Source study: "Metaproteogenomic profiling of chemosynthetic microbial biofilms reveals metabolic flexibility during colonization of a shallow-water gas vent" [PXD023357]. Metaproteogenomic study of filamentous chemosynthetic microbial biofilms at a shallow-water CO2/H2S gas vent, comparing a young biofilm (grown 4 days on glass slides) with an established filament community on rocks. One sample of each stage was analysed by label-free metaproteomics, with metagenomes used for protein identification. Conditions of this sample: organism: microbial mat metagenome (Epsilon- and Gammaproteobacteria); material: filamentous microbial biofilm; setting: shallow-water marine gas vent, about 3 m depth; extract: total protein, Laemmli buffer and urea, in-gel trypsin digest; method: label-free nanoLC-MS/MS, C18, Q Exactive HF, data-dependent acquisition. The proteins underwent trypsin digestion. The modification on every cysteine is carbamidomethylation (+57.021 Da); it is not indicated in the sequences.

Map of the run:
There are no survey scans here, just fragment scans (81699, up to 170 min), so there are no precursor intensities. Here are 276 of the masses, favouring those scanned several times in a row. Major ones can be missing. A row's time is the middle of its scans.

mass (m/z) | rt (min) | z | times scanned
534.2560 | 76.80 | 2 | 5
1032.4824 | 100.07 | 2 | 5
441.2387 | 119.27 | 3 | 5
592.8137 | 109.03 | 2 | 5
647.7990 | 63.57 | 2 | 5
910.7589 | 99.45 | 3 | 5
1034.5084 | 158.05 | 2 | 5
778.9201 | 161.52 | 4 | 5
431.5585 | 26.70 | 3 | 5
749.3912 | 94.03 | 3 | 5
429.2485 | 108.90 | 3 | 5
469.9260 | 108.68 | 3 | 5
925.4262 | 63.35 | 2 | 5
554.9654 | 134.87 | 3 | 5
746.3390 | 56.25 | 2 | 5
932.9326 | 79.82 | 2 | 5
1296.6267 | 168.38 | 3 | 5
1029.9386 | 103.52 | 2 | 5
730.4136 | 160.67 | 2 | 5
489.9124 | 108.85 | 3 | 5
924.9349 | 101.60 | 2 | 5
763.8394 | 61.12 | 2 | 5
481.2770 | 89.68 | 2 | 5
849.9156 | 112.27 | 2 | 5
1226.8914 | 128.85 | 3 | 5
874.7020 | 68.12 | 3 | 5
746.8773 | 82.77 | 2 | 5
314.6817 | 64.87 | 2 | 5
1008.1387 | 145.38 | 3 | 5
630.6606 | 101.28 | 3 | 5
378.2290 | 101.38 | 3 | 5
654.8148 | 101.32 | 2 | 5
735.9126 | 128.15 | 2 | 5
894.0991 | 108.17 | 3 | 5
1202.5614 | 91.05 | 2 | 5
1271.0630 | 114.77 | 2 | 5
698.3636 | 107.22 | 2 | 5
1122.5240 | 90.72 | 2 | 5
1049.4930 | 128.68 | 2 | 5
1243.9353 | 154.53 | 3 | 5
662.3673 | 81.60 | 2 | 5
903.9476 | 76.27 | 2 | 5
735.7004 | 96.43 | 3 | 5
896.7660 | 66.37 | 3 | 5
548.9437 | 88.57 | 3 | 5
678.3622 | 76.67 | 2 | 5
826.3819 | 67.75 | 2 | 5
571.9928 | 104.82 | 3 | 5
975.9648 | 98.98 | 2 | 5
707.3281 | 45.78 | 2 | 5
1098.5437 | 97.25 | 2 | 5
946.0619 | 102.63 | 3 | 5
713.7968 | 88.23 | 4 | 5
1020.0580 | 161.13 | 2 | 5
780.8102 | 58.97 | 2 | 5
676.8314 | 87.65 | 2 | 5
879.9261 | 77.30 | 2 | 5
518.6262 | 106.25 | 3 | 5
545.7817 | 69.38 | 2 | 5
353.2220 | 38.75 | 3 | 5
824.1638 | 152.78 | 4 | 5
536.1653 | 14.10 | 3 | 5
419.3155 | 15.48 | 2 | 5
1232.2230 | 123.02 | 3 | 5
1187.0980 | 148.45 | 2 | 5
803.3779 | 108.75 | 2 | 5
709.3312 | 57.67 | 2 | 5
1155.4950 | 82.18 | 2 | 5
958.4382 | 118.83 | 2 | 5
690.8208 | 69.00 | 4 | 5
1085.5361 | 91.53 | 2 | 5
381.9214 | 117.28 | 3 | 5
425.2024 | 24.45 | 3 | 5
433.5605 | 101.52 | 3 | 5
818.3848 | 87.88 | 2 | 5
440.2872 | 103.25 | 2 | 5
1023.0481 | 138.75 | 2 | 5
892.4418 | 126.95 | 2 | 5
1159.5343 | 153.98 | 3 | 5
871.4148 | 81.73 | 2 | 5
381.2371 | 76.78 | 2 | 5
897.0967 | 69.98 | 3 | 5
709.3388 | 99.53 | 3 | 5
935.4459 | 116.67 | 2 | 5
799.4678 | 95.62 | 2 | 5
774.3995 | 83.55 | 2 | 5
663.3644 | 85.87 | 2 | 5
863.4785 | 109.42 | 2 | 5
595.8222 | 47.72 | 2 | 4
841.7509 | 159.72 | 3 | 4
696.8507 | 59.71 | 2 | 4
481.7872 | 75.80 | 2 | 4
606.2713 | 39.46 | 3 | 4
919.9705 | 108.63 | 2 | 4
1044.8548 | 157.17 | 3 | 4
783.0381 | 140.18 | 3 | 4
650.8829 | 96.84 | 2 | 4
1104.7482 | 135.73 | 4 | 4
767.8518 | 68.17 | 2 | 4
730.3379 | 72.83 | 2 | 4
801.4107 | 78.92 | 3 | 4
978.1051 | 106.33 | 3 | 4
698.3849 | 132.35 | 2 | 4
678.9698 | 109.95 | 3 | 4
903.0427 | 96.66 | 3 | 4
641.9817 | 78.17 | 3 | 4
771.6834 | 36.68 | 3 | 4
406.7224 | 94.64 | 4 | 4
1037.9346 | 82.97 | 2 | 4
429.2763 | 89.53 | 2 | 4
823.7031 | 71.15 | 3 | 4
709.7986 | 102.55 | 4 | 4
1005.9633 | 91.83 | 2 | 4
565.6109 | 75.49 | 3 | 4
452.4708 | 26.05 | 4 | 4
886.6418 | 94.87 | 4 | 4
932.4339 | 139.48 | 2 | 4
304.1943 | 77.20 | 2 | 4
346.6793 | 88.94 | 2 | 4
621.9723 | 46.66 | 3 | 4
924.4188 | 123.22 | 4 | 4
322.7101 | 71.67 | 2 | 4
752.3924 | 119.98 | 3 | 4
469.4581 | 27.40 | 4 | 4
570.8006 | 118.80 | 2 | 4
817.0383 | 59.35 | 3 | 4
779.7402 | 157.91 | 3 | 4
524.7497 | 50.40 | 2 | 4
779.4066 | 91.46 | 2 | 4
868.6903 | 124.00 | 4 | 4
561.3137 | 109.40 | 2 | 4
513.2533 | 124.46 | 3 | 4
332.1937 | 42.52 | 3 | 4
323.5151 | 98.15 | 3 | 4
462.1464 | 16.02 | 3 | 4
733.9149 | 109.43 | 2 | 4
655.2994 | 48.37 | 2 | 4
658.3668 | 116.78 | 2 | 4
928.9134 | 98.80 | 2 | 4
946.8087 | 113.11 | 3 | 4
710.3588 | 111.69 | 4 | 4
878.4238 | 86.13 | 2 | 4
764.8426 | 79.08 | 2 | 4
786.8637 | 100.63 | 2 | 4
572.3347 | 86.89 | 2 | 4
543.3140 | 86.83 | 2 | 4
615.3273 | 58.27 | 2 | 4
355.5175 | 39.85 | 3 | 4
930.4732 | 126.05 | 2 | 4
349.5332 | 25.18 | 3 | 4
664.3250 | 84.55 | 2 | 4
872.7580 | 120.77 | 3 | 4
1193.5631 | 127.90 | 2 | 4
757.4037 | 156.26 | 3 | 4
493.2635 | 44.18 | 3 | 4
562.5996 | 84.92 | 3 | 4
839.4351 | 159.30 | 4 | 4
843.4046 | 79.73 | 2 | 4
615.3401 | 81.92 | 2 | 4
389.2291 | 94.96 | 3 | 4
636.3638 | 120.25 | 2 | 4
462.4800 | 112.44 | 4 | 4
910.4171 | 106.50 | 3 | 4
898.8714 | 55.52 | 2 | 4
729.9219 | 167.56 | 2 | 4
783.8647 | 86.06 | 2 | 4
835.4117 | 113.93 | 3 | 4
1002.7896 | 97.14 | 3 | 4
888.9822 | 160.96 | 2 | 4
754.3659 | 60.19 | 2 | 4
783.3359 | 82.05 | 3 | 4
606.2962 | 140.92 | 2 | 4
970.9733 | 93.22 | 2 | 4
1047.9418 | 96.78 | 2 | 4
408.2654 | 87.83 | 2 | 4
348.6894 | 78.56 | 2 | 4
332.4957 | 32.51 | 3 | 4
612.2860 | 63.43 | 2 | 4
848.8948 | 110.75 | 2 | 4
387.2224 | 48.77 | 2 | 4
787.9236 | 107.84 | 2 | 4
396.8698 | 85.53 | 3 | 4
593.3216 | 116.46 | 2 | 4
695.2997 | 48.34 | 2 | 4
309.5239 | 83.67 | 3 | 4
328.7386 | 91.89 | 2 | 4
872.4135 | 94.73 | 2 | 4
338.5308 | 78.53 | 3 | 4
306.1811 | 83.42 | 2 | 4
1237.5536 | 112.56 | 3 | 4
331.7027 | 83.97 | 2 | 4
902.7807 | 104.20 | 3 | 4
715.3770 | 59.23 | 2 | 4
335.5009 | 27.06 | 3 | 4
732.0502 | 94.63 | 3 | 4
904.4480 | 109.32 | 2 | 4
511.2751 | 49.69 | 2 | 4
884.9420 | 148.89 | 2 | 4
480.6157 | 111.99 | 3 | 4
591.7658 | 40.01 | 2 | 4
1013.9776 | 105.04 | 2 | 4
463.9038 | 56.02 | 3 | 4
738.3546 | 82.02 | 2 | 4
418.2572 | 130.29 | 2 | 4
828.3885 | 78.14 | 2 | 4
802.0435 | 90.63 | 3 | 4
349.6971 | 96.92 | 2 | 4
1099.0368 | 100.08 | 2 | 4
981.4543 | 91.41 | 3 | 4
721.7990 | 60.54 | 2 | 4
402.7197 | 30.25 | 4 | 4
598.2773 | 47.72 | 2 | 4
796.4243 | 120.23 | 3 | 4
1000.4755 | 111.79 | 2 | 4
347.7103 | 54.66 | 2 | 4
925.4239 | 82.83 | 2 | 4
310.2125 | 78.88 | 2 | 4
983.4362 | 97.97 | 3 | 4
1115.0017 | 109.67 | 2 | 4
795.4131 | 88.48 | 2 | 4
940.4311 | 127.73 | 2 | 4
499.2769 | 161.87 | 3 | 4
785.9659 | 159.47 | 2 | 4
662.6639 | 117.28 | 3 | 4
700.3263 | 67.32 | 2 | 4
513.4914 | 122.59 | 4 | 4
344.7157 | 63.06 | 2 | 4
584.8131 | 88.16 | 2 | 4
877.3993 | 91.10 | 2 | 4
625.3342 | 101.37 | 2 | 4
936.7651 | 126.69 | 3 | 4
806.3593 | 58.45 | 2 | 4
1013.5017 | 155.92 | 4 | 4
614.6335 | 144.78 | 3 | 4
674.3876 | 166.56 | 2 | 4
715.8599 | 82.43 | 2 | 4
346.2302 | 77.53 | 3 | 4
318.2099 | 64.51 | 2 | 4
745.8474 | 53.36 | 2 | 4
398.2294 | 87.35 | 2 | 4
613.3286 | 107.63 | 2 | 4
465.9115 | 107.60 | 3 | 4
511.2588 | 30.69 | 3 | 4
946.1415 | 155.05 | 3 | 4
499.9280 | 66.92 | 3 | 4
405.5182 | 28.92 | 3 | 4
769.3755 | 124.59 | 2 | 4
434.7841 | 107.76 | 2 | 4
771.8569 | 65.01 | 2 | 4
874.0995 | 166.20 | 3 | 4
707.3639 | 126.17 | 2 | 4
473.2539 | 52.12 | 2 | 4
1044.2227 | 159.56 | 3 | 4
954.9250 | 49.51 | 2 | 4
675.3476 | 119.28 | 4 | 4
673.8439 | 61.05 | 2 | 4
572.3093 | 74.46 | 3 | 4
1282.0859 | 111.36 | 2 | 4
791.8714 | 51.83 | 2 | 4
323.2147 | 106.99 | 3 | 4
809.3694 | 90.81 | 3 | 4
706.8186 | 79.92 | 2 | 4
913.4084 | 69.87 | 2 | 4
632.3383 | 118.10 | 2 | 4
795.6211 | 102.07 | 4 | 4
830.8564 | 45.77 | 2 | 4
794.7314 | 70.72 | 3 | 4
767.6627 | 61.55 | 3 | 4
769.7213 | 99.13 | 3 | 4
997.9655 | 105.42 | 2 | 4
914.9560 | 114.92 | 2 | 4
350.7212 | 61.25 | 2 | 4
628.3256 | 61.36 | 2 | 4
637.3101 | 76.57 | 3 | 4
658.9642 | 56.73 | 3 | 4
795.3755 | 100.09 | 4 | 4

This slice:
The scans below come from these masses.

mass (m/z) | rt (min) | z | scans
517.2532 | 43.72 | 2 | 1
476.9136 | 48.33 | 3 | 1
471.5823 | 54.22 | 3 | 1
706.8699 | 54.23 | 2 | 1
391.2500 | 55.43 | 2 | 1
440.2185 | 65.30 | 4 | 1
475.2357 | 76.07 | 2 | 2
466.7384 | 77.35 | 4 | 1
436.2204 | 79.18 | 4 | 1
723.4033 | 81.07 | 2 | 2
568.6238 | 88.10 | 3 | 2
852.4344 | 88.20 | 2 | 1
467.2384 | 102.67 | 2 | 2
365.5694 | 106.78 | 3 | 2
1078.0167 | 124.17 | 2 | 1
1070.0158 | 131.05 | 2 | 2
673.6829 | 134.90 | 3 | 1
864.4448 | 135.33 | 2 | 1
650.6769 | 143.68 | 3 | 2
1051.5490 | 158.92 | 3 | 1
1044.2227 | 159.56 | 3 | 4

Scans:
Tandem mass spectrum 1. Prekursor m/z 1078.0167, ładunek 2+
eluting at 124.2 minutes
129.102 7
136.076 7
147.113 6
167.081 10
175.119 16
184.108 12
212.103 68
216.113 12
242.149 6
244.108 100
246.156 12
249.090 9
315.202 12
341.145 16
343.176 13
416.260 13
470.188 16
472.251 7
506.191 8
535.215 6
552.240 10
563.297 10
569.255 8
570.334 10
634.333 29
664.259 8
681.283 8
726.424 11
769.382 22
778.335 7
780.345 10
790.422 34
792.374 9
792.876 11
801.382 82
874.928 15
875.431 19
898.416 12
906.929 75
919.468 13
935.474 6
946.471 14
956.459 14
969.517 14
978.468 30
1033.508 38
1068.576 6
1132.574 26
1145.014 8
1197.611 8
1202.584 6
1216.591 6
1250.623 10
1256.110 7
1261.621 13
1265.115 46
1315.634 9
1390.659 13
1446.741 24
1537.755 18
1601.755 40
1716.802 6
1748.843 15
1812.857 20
What each peak is: none made
Candidate: not identified

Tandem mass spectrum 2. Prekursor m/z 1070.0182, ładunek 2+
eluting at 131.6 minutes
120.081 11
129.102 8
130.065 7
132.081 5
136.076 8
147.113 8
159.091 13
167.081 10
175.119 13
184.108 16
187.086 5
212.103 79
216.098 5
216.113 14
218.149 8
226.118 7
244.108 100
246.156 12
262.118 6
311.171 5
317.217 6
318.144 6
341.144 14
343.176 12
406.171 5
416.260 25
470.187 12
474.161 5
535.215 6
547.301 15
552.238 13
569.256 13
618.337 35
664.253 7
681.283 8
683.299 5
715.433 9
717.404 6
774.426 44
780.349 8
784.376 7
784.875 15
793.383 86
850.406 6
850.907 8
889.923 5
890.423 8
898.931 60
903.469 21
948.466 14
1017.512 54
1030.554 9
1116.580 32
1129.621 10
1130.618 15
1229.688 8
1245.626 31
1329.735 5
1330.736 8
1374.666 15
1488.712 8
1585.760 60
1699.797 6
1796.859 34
What each peak is: none made
Candidate: unassigned

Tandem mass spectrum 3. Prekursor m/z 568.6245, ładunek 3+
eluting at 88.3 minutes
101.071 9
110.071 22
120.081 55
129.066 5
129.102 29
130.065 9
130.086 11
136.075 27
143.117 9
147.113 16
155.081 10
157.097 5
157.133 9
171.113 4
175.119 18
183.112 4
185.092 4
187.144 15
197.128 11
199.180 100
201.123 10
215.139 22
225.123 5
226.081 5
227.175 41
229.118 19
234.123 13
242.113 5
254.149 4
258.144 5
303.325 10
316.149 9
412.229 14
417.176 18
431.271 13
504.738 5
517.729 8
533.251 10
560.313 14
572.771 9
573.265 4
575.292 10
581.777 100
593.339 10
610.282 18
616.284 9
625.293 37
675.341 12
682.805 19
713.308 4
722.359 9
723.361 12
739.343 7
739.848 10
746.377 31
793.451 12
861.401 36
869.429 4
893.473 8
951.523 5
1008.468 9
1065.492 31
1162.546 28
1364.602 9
What each peak is: y1 +K 147.11 | y3 +QR 431.27 | y4 +E 560.31 | y5 +D 675.34 | y6 +A 746.38 | y7 +D 861.40 | y8 +F 1008.47 | y8^2+ 504.74 | y9 +G 1065.49 | y9^2+ 533.25 | y10 +P 1162.55 | y10^2+ 581.78 | y11^2+ +S 625.29 | y12 +D 1364.60 | y12^2+ 682.81 | y13^2+ +I 739.34 | b2 +IL 227.18 | y1-18 129.10 | y1-17 130.09 | y10-18^2+ 572.77 | y10-17^2+ 573.27 | y11-18^2+ 616.28 | a2 199.18 | int PG 155.08 | int SP-28 157.10 | int SP 185.09 | int ID-28 201.12 | int ID 229.12 | int SPG 242.11 | int IDS 316.15 | int PGFD 417.18 | imm Q 101.07 | imm F 120.08 | y13^2+ isotope 739.85
Candidate: ILIDSPGFDADEQRK
Assignment confidence: 99%

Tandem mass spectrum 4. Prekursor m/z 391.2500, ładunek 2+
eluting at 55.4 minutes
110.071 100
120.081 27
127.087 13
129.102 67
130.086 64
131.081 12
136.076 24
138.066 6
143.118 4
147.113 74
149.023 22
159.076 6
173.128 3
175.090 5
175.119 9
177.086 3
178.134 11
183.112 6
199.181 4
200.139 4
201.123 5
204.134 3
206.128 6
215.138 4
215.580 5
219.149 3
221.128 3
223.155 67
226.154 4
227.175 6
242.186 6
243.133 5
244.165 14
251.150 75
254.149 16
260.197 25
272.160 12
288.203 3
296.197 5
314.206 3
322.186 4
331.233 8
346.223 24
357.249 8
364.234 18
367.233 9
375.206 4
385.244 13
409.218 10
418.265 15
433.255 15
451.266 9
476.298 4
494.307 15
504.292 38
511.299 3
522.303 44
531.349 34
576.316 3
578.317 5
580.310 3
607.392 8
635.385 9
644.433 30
What each peak is: y1 +K 147.11 | y2 +L 260.20 | y3 +A 331.23 | y4 +S 418.27 | y5 +L 531.35 | y6 +I 644.43 | b2 +HI 251.15 | b3 +L 364.23 | b4 +S 451.27 | b5 +A 522.30 | b6 +L 635.39 | y1-18 129.10 | y1-17 130.09 | y2-18 242.19 | y3-17 314.21 | y4-17^2+ 201.12 | b3-18 346.22 | b4-18 433.26 | b5-18 504.29 | a2 223.16 | a5 494.31 | a6 607.39 | int SA-28 131.08 | int SA 159.08 | int IL-28 199.18 | int IL 227.18 | int LSA-18 254.15 | int LSA 272.16 | int ILSA 385.24 | imm H 110.07
Candidate: HILSALK
Assignment confidence: 45%
Could also be: HILSAIK (45%)
These differ only by I and L, which have the same mass.

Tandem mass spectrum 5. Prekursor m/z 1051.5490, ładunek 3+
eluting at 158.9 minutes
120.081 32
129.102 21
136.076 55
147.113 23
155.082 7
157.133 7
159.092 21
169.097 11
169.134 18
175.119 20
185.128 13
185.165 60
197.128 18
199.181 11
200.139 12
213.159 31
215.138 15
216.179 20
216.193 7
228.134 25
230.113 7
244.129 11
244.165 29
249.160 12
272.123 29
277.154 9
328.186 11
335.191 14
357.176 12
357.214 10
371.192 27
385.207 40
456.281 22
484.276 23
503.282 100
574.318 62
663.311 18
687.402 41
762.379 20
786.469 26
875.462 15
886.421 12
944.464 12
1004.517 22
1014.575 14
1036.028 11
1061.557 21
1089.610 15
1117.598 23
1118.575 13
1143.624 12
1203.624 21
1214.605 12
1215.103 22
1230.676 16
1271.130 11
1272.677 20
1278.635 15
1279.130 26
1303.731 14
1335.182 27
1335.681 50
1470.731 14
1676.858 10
What each peak is: y1 +K 147.11 | y3 +ST 335.19 | y5 +PA 503.28 | y6 +A 574.32 | y7 +I 687.40 | y8 +V 786.47 | y10 +DL 1014.58 | y11 +E 1143.62 | y14^2+ +TQE[+21.9819] 762.38 | y19^2+ 1036.03 | y22^2+ +DEI 1214.61 | y23^2+ +Q 1278.64 | y24^2+ +I 1335.18 | y27^2+ +DGV 1470.73 | b2 +VI 213.16 | b3 +D 328.19 | b4 +G 385.21 | b5 +V 484.28 | y1-18 129.10 | y3-18^2+ 159.09 | a2 185.17 | a4 357.21 | a5 456.28 | int IA-28 157.13 | int AP 169.10 | int IA 185.13 | int LT-18 197.13 | int LT 215.14 | int TQ 230.11 | int YL-28 249.16 | int DGV 272.12 | int YL 277.15 | int IQD 357.18 | imm Y 136.08 | y22^2+ isotope 1215.10 | y23^2+ isotope 1279.13 | y24^2+ isotope 1335.68
Candidate: VIDGVIQDEIVYLTATQEEDLVIAPASTK with a sodium ion in place of a proton (+21.982 Da) (unlocalised)
Assignment confidence: 90%

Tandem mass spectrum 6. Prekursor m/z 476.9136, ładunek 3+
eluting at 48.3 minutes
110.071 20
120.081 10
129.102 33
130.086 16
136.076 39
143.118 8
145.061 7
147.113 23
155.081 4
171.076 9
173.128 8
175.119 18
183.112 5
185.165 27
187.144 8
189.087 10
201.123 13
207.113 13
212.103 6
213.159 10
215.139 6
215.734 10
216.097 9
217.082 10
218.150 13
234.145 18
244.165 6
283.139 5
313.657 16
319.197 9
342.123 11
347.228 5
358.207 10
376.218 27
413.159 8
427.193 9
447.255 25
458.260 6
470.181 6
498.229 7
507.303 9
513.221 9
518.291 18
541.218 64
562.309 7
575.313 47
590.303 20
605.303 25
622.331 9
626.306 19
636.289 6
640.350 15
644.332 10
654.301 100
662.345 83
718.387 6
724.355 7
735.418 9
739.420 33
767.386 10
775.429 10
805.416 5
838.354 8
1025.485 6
What each peak is: y1 +K 147.11 | y2 +A 218.15 | y3 +T 319.20 | y4 +G 376.22 | y5 +A 447.26 | y6 +A 518.29 | y7 +G 575.31 | y8 +S 662.35 | y9 +I 775.43 | b3 +M[+15.9949]GH 342.12 | b4 +A 413.16 | b5 +G 470.18 | b6 +A 541.22 | b7 +I 654.30 | b8 +I 767.39 | y1-18 129.10 | y1-17 130.09 | y2-17 201.12 | y4-18 358.21 | y8-18 644.33 | b7-64 590.30 | b7-18 636.29 | a6 513.22 | a7 626.31 | int SG 145.06 | int SGA 216.10 | imm H 110.07
Candidate: M[+15.9949]GHAGAIISGAAGTAK
Assignment confidence: 99%

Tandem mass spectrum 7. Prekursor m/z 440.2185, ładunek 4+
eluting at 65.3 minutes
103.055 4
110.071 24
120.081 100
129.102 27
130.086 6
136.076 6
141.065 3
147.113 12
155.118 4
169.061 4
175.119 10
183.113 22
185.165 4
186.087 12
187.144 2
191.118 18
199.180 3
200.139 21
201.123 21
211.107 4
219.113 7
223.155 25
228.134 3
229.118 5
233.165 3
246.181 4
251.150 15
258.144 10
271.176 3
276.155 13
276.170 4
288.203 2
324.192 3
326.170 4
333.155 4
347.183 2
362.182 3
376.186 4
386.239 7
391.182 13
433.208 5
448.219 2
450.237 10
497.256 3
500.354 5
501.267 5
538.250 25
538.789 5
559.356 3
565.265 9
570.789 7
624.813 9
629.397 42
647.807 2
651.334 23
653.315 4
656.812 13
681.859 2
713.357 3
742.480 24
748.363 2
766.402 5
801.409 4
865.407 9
What each peak is: y1 +K 147.11 | y2 +V 246.18 | y4 +GM[+15.9949] 450.24 | y5 +N[+0.9840] 565.27 | y6^2+ +K 347.18 | y8 +GD 865.41 | y8^2+ 433.21 | y9^2+ +K 497.26 | y10^2+ +F 570.79 | y12^2+ +GD 656.81 | y13^2+ +L 713.36 | b2 +FA 219.11 | b3 +N 333.16 | y1-18 129.10 | y1-17 130.09 | y3-17 376.19 | y4-64 386.24 | y5-64 501.27 | y8-64 801.41 | y10-64^2+ 538.79 | y12-64^2+ 624.81 | y12-18^2+ 647.81 | a2 191.12 | int GDFK 448.22 | imm F 120.08
Candidate: FANLGDFKGDKN[+0.9840]GM[+15.9949]VK
Assignment confidence: 99%

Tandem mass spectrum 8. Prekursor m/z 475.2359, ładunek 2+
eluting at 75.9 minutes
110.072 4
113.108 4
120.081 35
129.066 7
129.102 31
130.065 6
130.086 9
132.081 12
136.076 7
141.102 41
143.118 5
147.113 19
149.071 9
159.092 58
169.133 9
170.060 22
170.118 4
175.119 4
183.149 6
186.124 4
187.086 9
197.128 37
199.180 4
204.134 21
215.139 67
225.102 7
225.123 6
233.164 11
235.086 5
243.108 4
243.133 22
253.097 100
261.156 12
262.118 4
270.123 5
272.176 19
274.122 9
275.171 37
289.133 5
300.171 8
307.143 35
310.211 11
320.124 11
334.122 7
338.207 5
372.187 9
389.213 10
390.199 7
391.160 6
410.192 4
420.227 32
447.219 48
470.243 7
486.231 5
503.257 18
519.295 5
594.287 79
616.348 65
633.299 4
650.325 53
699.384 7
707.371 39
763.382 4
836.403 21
What each peak is: y1 +K 147.11 | y2 +C 307.14 | y3 +L 420.23 | y4 +V 519.30 | y5 +P 616.35 | y6 +M[+15.9949] 763.38 | b2 +WM[+15.9949] 334.12 | y1-18 129.10 | y1-17 130.09 | y2-18 289.13 | y6-64 699.38 | b2-64 270.12 | imm W 159.09
Candidate: WM[+15.9949]PVLCK
Assignment confidence: 99%

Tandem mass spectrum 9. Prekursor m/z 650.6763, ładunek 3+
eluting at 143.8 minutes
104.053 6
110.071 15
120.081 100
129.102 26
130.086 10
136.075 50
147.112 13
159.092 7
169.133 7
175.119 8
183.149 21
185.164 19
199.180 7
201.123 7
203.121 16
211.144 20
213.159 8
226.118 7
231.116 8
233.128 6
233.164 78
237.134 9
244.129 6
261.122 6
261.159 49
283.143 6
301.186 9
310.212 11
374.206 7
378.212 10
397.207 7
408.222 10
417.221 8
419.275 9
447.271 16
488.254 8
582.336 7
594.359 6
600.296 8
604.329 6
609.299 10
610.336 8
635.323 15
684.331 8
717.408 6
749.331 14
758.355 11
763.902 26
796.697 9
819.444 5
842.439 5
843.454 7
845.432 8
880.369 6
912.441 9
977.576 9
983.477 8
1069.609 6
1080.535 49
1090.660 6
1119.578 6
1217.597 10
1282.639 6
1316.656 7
What each peak is: y1 +K 147.11 | y3 +FN 408.22 | y5 +FE 684.33 | y7 +LD 912.44 | y8 +A 983.48 | y9 +P 1080.54 | y10 +H 1217.60 | y10^2+ 609.30 | y11 +V 1316.66 | y13^2+ +PI 763.90 | b2 +LF 261.16 | b14^2+ 845.43 | y1-18 129.10 | y1-17 130.09 | y2-17 244.13 | y10-18^2+ 600.30 | a2 233.16 | int PI-28 183.15 | int IV-28 185.16 | int PI 211.14 | int IV 213.16 | int YP-28 233.13 | int VH 237.13 | int YP 261.12 | int PIV 310.21 | int YPI 374.21 | int PALD 397.21 | int PIVH 447.27 | imm H 110.07 | imm F 120.08 | imm Y 136.08
Candidate: LFYPIVHPALDFEFNK
Assignment confidence: 99%

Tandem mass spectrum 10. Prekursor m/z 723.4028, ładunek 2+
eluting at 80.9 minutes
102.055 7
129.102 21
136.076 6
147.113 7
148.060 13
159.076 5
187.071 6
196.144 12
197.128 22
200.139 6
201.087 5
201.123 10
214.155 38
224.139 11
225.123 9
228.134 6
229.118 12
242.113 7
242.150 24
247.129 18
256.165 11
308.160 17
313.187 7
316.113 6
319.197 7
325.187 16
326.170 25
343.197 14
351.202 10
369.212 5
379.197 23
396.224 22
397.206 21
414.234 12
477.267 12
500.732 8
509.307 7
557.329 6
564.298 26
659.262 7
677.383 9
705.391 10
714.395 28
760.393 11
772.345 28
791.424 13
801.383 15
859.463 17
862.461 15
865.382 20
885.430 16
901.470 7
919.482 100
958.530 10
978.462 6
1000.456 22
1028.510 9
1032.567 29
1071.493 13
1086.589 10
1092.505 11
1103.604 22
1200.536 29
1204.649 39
What each peak is: y1 +K 147.11 | y3 +TA 319.20 | y5 +GT 477.27 | y6 +S 564.30 | y7 +I 677.38 | y8 +N 791.42 | y9 +A 862.46 | y10 +G 919.48 | y11 +I 1032.57 | y12 +A 1103.60 | y13 +T 1204.65 | b2 +QL 242.15 | b3 +T 343.20 | b4 +A 414.23 | y1-18 129.10 | y2-18 200.14 | y2-17 201.12 | y10-18 901.47 | b2-18 224.14 | b2-17 225.12 | b3-18 325.19 | b3-17 326.17 | b4-17 397.21 | b5-18 509.31 | a2 214.16 | parent-18^2+ 714.40 | int GT 159.08 | int NI 228.13 | int AIGA 313.19
Candidate: QLTAIGANISGTTAK
Assignment confidence: 99%

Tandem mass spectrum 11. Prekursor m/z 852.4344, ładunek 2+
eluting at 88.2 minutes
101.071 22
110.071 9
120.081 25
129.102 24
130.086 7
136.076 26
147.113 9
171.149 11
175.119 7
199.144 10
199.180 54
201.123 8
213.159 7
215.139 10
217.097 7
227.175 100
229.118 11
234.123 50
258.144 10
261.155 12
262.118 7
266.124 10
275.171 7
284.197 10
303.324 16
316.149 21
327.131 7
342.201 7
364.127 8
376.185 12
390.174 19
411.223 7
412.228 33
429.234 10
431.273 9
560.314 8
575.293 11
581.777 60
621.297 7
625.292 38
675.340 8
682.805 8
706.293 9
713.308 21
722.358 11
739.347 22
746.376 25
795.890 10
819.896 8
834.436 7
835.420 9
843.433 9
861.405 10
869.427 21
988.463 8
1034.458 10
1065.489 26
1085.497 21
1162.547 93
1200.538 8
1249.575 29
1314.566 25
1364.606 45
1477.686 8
Same neutral mass as scan 3, at another charge and at about the same time. The peaks in common include scan 3's y7, y9, y10, y10^2+, y11^2+, y12, y12^2+ and y13^2+.
What each peak is: y1 +K 147.11 | y3 +QR 431.27 | y4 +E 560.31 | y5 +D 675.34 | y6 +A 746.38 | y7 +D 861.41 | y9 +GF 1065.49 | y10 +P 1162.55 | y10^2+ 581.78 | y11 +S 1249.58 | y11^2+ 625.29 | y12 +D 1364.61 | y12^2+ 682.81 | y13 +I 1477.69 | y13^2+ 739.35 | y14^2+ +L 795.89 | b2 +IL 227.18 | y1-18 129.10 | y1-17 130.09 | a2 199.18 | parent-18^2+ 843.43 | int ID-28 201.12 | int ID 229.12 | int IDS 316.15 | int LID 342.20 | int LIDS 429.23 | imm Q 101.07 | imm F 120.08
Candidate: ILIDSPGFDADEQRK
Assignment confidence: 98%

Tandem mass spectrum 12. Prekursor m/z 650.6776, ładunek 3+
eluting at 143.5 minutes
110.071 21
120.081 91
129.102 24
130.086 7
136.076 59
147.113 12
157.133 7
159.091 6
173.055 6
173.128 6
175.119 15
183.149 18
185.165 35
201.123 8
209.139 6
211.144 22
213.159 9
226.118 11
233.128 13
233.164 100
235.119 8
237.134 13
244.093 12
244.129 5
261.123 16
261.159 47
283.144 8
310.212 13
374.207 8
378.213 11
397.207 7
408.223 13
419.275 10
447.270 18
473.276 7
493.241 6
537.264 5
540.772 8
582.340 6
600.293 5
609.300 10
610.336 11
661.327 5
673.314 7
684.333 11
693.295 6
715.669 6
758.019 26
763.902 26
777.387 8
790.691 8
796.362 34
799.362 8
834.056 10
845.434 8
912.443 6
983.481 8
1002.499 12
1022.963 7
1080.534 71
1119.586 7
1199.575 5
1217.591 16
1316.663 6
Same precursor as scan 9 and at about the same time. Shared peaks include that scan's y5, y7, y8, y9, y10, y10^2+, y11 and y13^2+.
What each peak is: y1 +K 147.11 | y3 +FN 408.22 | y4 +E 537.26 | y5 +F 684.33 | y6 +D 799.36 | y7 +L 912.44 | y8 +A 983.48 | y9 +P 1080.53 | y9^2+ 540.77 | y10 +H 1217.59 | y10^2+ 609.30 | y11 +V 1316.66 | y13^2+ +PI 763.90 | b2 +LF 261.16 | b14^2+ 845.43 | y1-18 129.10 | y1-17 130.09 | y2-17 244.13 | y10-18 1199.58 | y10-18^2+ 600.29 | a2 233.16 | int PI-28 183.15 | int IV-28 185.17 | int VH-28 209.14 | int PI 211.14 | int IV 213.16 | int YP-28 233.13 | int HP 235.12 | int VH 237.13 | int YP 261.12 | int PIV 310.21 | int YPI 374.21 | int PALD 397.21 | int PIVH 447.27 | int YPIV 473.28 | int PALDFE 673.31 | imm H 110.07 | imm F 120.08 | imm Y 136.08
Candidate: LFYPIVHPALDFEFNK
Assignment confidence: 99%

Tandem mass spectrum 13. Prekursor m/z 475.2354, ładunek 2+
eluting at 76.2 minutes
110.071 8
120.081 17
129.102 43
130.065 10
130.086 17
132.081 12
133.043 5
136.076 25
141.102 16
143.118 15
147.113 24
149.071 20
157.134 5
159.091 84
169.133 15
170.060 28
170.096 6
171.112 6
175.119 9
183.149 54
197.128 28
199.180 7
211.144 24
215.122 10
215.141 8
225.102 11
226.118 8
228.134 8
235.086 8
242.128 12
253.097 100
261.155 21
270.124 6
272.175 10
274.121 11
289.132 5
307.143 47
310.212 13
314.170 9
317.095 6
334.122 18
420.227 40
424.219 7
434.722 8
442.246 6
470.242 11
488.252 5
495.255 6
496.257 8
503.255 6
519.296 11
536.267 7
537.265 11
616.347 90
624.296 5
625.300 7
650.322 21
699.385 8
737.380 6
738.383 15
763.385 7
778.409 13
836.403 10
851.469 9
The same precursor as scan 8 and at about the same time. Shared peaks include scan 8's b2, y1, y2, y3, y4, y5 and y6.
What each peak is: y1 +K 147.11 | y2 +C 307.14 | y3 +L 420.23 | y4 +V 519.30 | y5 +P 616.35 | y6 +M[+15.9949] 763.39 | b2 +WM[+15.9949] 334.12 | y1-18 129.10 | y1-17 130.09 | y2-18 289.13 | y6-64 699.39 | b2-64 270.12 | int PVL 310.21 | int PVLC 470.24 | imm C(cam) 133.04 | imm W 159.09
Candidate: WM[+15.9949]PVLCK
Assignment confidence: 99%

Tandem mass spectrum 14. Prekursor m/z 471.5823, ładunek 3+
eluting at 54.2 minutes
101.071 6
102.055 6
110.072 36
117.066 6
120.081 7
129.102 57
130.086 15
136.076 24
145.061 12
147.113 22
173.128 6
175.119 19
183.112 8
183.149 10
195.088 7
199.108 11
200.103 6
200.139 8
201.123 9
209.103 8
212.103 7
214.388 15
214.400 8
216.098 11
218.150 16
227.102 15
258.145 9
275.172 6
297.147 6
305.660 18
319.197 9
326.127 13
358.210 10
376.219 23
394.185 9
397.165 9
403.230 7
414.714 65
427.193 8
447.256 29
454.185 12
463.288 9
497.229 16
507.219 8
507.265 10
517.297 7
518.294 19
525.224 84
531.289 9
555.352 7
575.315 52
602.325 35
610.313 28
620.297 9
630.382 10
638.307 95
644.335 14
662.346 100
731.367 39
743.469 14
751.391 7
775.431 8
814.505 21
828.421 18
Relative to scan 6, this peptide measures about 15.99 Da lighter. The peaks in common include that scan's y2, y3, y4, y5, y6, y7, y8 and y9. Moved by the same mass: that scan's b3 to 326.13, b4 to 397.17, b5 to 454.19, b6 to 525.22, b7 to 638.31.
What each peak is: y1 +K 147.11 | y2 +A 218.15 | y3 +T 319.20 | y4 +G 376.22 | y5 +A 447.26 | y6 +A 518.29 | y7 +G 575.32 | y8 +S 662.35 | y9 +I 775.43 | b3 +MGH 326.13 | b4 +A 397.17 | b5 +G 454.19 | b6 +A 525.22 | b7 +I 638.31 | b8 +I 751.39 | y1-18 129.10 | y1-17 130.09 | y2-18 200.14 | y2-17 201.12 | y4-18 358.21 | y8-18 644.34 | b7-18 620.30 | a6 497.23 | a7 610.31 | int SG-28 117.07 | int SG 145.06 | int GH 195.09 | int AGA 200.10 | int HA 209.10 | int SGA 216.10 | int ISG 258.15 | imm H 110.07
Candidate: MGHAGAIISGAAGTAK
Assignment confidence: 99%

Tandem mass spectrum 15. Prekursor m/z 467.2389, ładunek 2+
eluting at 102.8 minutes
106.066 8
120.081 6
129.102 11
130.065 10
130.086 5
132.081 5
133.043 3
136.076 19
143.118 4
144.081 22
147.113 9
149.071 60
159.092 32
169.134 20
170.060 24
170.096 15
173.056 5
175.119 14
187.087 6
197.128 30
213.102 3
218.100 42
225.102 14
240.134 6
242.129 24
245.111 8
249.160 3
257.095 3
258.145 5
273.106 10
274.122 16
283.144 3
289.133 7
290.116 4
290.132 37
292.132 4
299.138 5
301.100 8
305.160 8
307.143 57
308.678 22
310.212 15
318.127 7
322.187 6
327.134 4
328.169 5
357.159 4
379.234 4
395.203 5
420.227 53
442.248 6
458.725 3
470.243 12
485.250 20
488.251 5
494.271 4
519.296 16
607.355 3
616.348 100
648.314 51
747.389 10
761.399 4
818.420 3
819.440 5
Relative to scan 13, the neutral mass is about 15.99 Da lighter. The peaks in common include scan 13's y1, y2, y3, y4 and y5. Moved by the same mass: scan 13's b2 to 318.13, y6 to 747.39.
What each peak is: y1 +K 147.11 | y2 +C 307.14 | y3 +L 420.23 | y4 +V 519.30 | y5 +P 616.35 | y5^2+ 308.68 | y6 +M 747.39 | b2 +WM 318.13 | y1-18 129.10 | y1-17 130.09 | y2-18 289.13 | y2-17 290.12 | a2 290.13 | parent-17^2+ 458.73 | int PVL 310.21 | int MPV 328.17 | int PVLC 470.24 | imm C(cam) 133.04 | imm W 159.09
Candidate: WMPVLCK
Assignment confidence: 99%

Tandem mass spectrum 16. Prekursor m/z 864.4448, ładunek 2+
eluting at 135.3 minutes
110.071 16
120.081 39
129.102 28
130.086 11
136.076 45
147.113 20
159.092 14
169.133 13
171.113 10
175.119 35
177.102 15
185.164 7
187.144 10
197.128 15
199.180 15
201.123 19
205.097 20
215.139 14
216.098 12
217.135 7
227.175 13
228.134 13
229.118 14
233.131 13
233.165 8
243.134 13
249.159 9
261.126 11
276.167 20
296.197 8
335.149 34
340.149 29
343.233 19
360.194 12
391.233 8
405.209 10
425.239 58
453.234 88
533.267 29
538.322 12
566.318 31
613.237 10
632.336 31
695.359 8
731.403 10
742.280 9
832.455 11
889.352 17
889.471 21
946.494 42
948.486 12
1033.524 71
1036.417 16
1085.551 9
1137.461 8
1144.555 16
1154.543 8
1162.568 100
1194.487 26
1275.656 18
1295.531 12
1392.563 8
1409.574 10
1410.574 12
What each peak is: y1 +R 175.12 | y2 +T 276.17 | y3 +E 405.21 | y4 +Q 533.27 | y5 +V 632.34 | y6 +V 731.40 | y7 +T 832.46 | y8 +G 889.47 | y9 +G 946.49 | y10 +S 1033.52 | y11 +E 1162.57 | y12 +I 1275.66 | b3 +[-17.0265]-QID 340.15 | b4 +L 453.23 | b5 +I 566.32 | b6 +E 695.36 | y11-18 1144.56 | a2 197.13 | a4 425.24 | a5 538.32 | int LI-28 199.18 | int TV 201.12 | int IE-28 215.14 | int GGT 216.10 | int LI 227.18 | int VQ 228.13 | int ID 229.12 | int IE 243.13
Candidate: [-17.0265]-QIDLIESGGTVVQETR
Assignment confidence: 99%

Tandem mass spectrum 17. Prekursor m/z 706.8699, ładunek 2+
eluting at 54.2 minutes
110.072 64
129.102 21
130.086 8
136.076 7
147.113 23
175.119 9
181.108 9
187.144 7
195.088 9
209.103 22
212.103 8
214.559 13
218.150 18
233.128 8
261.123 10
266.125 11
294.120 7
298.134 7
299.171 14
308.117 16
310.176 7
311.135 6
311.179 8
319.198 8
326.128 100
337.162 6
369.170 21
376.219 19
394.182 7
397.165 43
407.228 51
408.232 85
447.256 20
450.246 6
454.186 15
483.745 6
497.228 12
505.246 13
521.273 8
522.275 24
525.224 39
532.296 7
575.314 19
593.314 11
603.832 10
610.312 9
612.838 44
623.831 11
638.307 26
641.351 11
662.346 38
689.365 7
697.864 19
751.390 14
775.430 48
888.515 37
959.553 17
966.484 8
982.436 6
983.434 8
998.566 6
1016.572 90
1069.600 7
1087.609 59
The same neutral mass as scan 14, in a different charge state and at about the same time. Recurring here: that scan's y1, y2, y3, y4, y5, y7, y8 and y9.
What each peak is: y1 +K 147.11 | y2 +A 218.15 | y3 +T 319.20 | y4 +G 376.22 | y5 +A 447.26 | y7 +GA 575.31 | y8 +S 662.35 | y9 +I 775.43 | y10 +I 888.52 | y11 +A 959.55 | y12 +G 1016.57 | y13 +A 1087.61 | y14^2+ +H 612.84 | y15^2+ +G 641.35 | b3 +MGH 326.13 | b4 +A 397.17 | b5 +G 454.19 | b6 +A 525.22 | b7 +I 638.31 | b8 +I 751.39 | b11 +SGA 966.48 | b11^2+ 483.75 | y1-18 129.10 | y1-17 130.09 | y12-18 998.57 | y13-18 1069.60 | y14-18^2+ 603.83 | b3-18 308.12 | a3 298.13 | a4 369.17 | a6 497.23 | a7 610.31 | parent-18^2+ 697.86 | int HA-28 181.11 | int GH 195.09 | int HA 209.10 | int GHA 266.13 | int HAGA 337.16 | imm H 110.07
Candidate: MGHAGAIISGAAGTAK
Assignment confidence: 99%

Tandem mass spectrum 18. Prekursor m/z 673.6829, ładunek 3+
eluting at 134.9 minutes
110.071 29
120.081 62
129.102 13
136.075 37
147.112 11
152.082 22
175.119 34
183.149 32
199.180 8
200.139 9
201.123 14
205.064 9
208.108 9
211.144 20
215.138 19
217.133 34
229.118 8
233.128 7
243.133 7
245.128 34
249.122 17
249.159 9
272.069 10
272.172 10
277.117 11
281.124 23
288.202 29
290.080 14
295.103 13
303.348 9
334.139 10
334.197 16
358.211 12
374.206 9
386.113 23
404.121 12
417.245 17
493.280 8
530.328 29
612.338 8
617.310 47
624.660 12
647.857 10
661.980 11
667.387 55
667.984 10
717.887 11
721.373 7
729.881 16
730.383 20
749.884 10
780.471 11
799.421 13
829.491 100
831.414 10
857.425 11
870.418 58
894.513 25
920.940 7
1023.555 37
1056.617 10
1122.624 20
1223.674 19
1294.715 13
What each peak is: y1 +R 175.12 | y2 +L 288.20 | y3 +E 417.25 | y4 +L 530.33 | y5 +H 667.39 | y5^2+ 334.20 | y6 +I 780.47 | y7 +N 894.51 | y9 +ID 1122.62 | y10 +T 1223.67 | y10^2+ 612.34 | y11 +A 1294.72 | y11^2+ 647.86 | y12^2+ +M[+15.9949] 721.37 | y13^2+ +G 749.88 | y14^2+ +Y 831.41 | y16^3+ +PL 624.66 | b2 +FP 245.13 | b3 +L 358.21 | y13-64^2+ 717.89 | y14-64^2+ 799.42 | b15-18^2+ 857.43 | a2 217.13 | int PL-28 183.15 | int ID-28 201.12 | int GM[+15.9949] 205.06 | int PL 211.14 | int TI 215.14 | int ID 229.12 | int LE 243.13 | int PLY 374.21 | imm H 110.07 | imm F 120.08 | imm Y 136.08
Candidate: FPLYGM[+15.9949]ATIDNIHLELR
Assignment confidence: 99%

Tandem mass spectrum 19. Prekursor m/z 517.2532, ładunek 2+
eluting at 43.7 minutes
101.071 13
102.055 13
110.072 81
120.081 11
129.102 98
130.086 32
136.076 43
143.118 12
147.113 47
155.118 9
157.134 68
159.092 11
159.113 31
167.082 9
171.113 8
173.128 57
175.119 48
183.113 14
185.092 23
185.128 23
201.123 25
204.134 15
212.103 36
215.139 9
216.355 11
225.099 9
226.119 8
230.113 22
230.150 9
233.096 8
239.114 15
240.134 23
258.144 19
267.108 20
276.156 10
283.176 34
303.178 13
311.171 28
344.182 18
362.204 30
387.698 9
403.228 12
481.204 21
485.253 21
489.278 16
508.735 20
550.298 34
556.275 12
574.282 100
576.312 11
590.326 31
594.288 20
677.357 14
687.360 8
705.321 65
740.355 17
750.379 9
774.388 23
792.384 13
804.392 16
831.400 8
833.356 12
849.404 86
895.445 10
What each peak is: y1 +K 147.11 | y2 +E 276.16 | y7 895.45 | b2 +HE 267.11 | b4 +VD 481.20 | b5 +L 594.29 | y1-18 129.10 | y1-17 130.09 | y2-18 258.14 | a2 239.11 | imm E 102.06 | imm H 110.07 | imm Y 136.08
Candidate: HEVDLYEK at M+1
Assignment confidence: 90%

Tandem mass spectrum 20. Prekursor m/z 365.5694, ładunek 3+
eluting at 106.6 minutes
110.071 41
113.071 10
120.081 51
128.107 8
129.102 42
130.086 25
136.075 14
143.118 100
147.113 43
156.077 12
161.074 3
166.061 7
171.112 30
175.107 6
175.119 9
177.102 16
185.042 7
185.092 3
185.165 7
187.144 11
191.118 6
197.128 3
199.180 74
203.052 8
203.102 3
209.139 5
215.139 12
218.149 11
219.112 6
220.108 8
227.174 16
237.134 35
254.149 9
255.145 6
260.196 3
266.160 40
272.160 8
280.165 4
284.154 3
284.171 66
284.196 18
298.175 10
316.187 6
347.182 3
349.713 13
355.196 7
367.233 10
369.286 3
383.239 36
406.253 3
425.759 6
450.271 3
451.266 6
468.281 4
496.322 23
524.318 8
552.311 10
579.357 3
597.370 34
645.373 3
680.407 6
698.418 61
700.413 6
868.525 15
What each peak is: y1 +K 147.11 | y2 +H 284.17 | y3 +V 383.24 | y4 +I 496.32 | y5 +T 597.37 | y6 +T 698.42 | y6^2+ 349.71 | y7^2+ +L 406.25 | y8 +G 868.53 | b2 +LL 227.17 | b3 +G 284.20 | y1-18 129.10 | y1-17 130.09 | y2-18 266.16 | y5-18 579.36 | y6-18 680.41 | y8-18^2+ 425.76 | a2 199.18 | int LG-28 143.12 | int LG 171.11 | int TT-28 175.11 | int TT-18 185.09 | int LT-28 187.14 | int LT-18 197.13 | int TT 203.10 | int VH-28 209.14 | int LT 215.14 | int VH 237.13 | int GLT-18 254.15 | int GLT 272.16 | int LTT-18 298.18 | int LTT 316.19 | int TIVH 451.27 | imm H 110.07
Candidate: LLGLTTIVHK
Assignment confidence: 99%

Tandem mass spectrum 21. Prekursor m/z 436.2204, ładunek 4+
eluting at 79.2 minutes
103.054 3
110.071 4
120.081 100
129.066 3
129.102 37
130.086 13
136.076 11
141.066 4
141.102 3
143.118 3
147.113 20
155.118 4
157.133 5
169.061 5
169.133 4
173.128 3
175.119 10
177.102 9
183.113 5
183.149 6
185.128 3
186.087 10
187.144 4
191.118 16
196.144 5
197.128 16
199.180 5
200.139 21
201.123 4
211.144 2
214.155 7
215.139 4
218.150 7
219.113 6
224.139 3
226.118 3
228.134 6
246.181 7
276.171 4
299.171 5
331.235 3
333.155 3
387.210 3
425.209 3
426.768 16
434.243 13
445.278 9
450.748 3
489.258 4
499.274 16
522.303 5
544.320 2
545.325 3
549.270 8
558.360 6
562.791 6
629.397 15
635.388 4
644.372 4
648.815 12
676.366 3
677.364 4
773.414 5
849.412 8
Relative to scan 7, this peptide measures about 15.99 Da lighter. The peaks in common include that scan's b2, b3, y1 and y2. Moved by the same mass, divided by the ion's charge: scan 7's y4 to 434.24, y5 to 549.27, y8 to 849.41, y8^2+ to 425.21, y9^2+ to 489.26.
What each peak is: y1 +K 147.11 | y2 +V 246.18 | y4 +GM 434.24 | y5 +N[+0.9840] 549.27 | y6 +K 677.36 | y8 +GD 849.41 | y8^2+ 425.21 | y9^2+ +K 489.26 | y10^2+ +F 562.79 | y12^2+ +GD 648.82 | b2 +FA 219.11 | b3 +N 333.16 | y1-18 129.10 | y1-17 130.09 | a2 191.12 | int AN 186.09 | int NL-28 200.14 | int NL 228.13 | int FK 276.17 | int ANL 299.17 | imm F 120.08
Candidate: FANLGDFKGDKN[+0.9840]GMVK
Assignment confidence: 99%

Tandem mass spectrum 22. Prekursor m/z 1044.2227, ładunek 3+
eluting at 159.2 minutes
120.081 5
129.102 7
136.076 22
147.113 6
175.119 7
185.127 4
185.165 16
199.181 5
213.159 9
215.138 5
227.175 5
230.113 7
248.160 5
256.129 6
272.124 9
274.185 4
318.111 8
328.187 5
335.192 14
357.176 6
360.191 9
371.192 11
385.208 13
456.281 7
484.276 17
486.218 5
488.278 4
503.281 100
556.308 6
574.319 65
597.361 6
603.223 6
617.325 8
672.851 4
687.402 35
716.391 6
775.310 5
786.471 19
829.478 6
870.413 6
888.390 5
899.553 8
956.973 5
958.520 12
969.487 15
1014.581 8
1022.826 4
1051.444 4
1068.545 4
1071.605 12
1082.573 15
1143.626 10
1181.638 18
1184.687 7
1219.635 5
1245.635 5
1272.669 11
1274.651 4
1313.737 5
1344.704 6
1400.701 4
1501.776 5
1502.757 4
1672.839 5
Relative to scan 5, the neutral mass is about 21.98 Da lighter. Shared peaks include that scan's y1, y3, y5, y6, y7, y8, y10 and y11.
What each peak is: y1 +K 147.11 | y2 +T 248.16 | y3 +S 335.19 | y5 +PA 503.28 | y6 +A 574.32 | y7 +I 687.40 | y8 +V 786.47 | y9 +L 899.55 | y10 +D 1014.58 | y11 +E 1143.63 | y12 +E 1272.67 | y14 +TQ 1501.78 | b2 +VI 213.16 | b3 +D 328.19 | b4 +G 385.21 | b5 +V 484.28 | b6 +I 597.36 | b9 +QDE 969.49 | b10 +I 1082.57 | b11 +V 1181.64 | b12 +Y 1344.70 | y1-18 129.10 | y6-18 556.31 | a2 185.17 | a5 456.28 | int IA 185.13 | int LT 215.14 | int TQ 230.11 | int PAS 256.13 | int DGV 272.12 | int IQD 357.18 | int IQDE 486.22 | imm Y 136.08
Candidate: VIDGVIQDEIVYLTATQEEDLVIAPASTK
Assignment confidence: 85%
Could also be: VVDGIIQDEIVYLTATQEEDLVIAPASTK (10%)
Another sequence also explains some of the peaks.

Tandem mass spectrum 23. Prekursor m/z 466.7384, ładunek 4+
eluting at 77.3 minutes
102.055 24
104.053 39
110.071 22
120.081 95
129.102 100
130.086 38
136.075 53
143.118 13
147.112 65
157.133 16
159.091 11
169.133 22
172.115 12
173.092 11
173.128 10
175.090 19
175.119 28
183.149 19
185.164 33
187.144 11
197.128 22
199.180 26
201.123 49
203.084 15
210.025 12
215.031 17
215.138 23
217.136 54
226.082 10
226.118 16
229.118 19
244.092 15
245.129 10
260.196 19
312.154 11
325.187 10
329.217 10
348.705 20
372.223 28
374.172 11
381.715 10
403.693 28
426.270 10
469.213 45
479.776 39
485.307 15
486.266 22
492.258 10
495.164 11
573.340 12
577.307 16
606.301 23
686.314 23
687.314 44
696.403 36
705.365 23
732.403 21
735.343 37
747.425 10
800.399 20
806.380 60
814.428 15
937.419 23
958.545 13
What each peak is: y1 +K 147.11 | y4 +CGK 492.26 | y5 +N 606.30 | y6 +E 735.34 | y7 +A 806.38 | y7^2+ 403.69 | y8 +M 937.42 | y8^2+ 469.21 | b7 814.43 | y1-18 129.10 | y1-17 130.09 | a3 329.22 | int EIM 374.17 | imm E 102.06 | imm M 104.05
Candidate: LKDTLNEIMAENCGKK
Assignment confidence: 90%

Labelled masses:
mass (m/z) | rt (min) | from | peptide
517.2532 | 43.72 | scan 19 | HEVDLYEK at M+1
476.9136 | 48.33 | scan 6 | M[+15.9949]GHAGAIISGAAGTAK
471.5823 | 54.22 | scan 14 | MGHAGAIISGAAGTAK
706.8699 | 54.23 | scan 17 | MGHAGAIISGAAGTAK
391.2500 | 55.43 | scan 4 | HILSALK (I or L uncertain)
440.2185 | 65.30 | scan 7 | FANLGDFKGDKN[+0.9840]GM[+15.9949]VK
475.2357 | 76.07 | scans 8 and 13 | WM[+15.9949]PVLCK
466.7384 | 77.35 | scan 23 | LKDTLNEIMAENCGKK
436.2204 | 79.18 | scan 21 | FANLGDFKGDKN[+0.9840]GMVK
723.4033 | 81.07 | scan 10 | QLTAIGANISGTTAK
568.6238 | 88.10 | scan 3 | ILIDSPGFDADEQRK
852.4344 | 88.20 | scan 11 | ILIDSPGFDADEQRK
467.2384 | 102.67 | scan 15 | WMPVLCK
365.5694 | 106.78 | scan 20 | LLGLTTIVHK
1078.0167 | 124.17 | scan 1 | unassigned
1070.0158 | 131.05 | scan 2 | unassigned
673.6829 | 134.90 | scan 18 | FPLYGM[+15.9949]ATIDNIHLELR
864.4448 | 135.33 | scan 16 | [-17.0265]-QIDLIESGGTVVQETR
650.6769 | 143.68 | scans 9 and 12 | LFYPIVHPALDFEFNK
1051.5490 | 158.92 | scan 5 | VIDGVIQDEIVYLTATQEEDLVIAPASTK and a sodium ion in place of a proton (+21.982 Da), position not fixed by the fragments
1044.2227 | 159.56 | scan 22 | VIDGVIQDEIVYLTATQEEDLVIAPASTK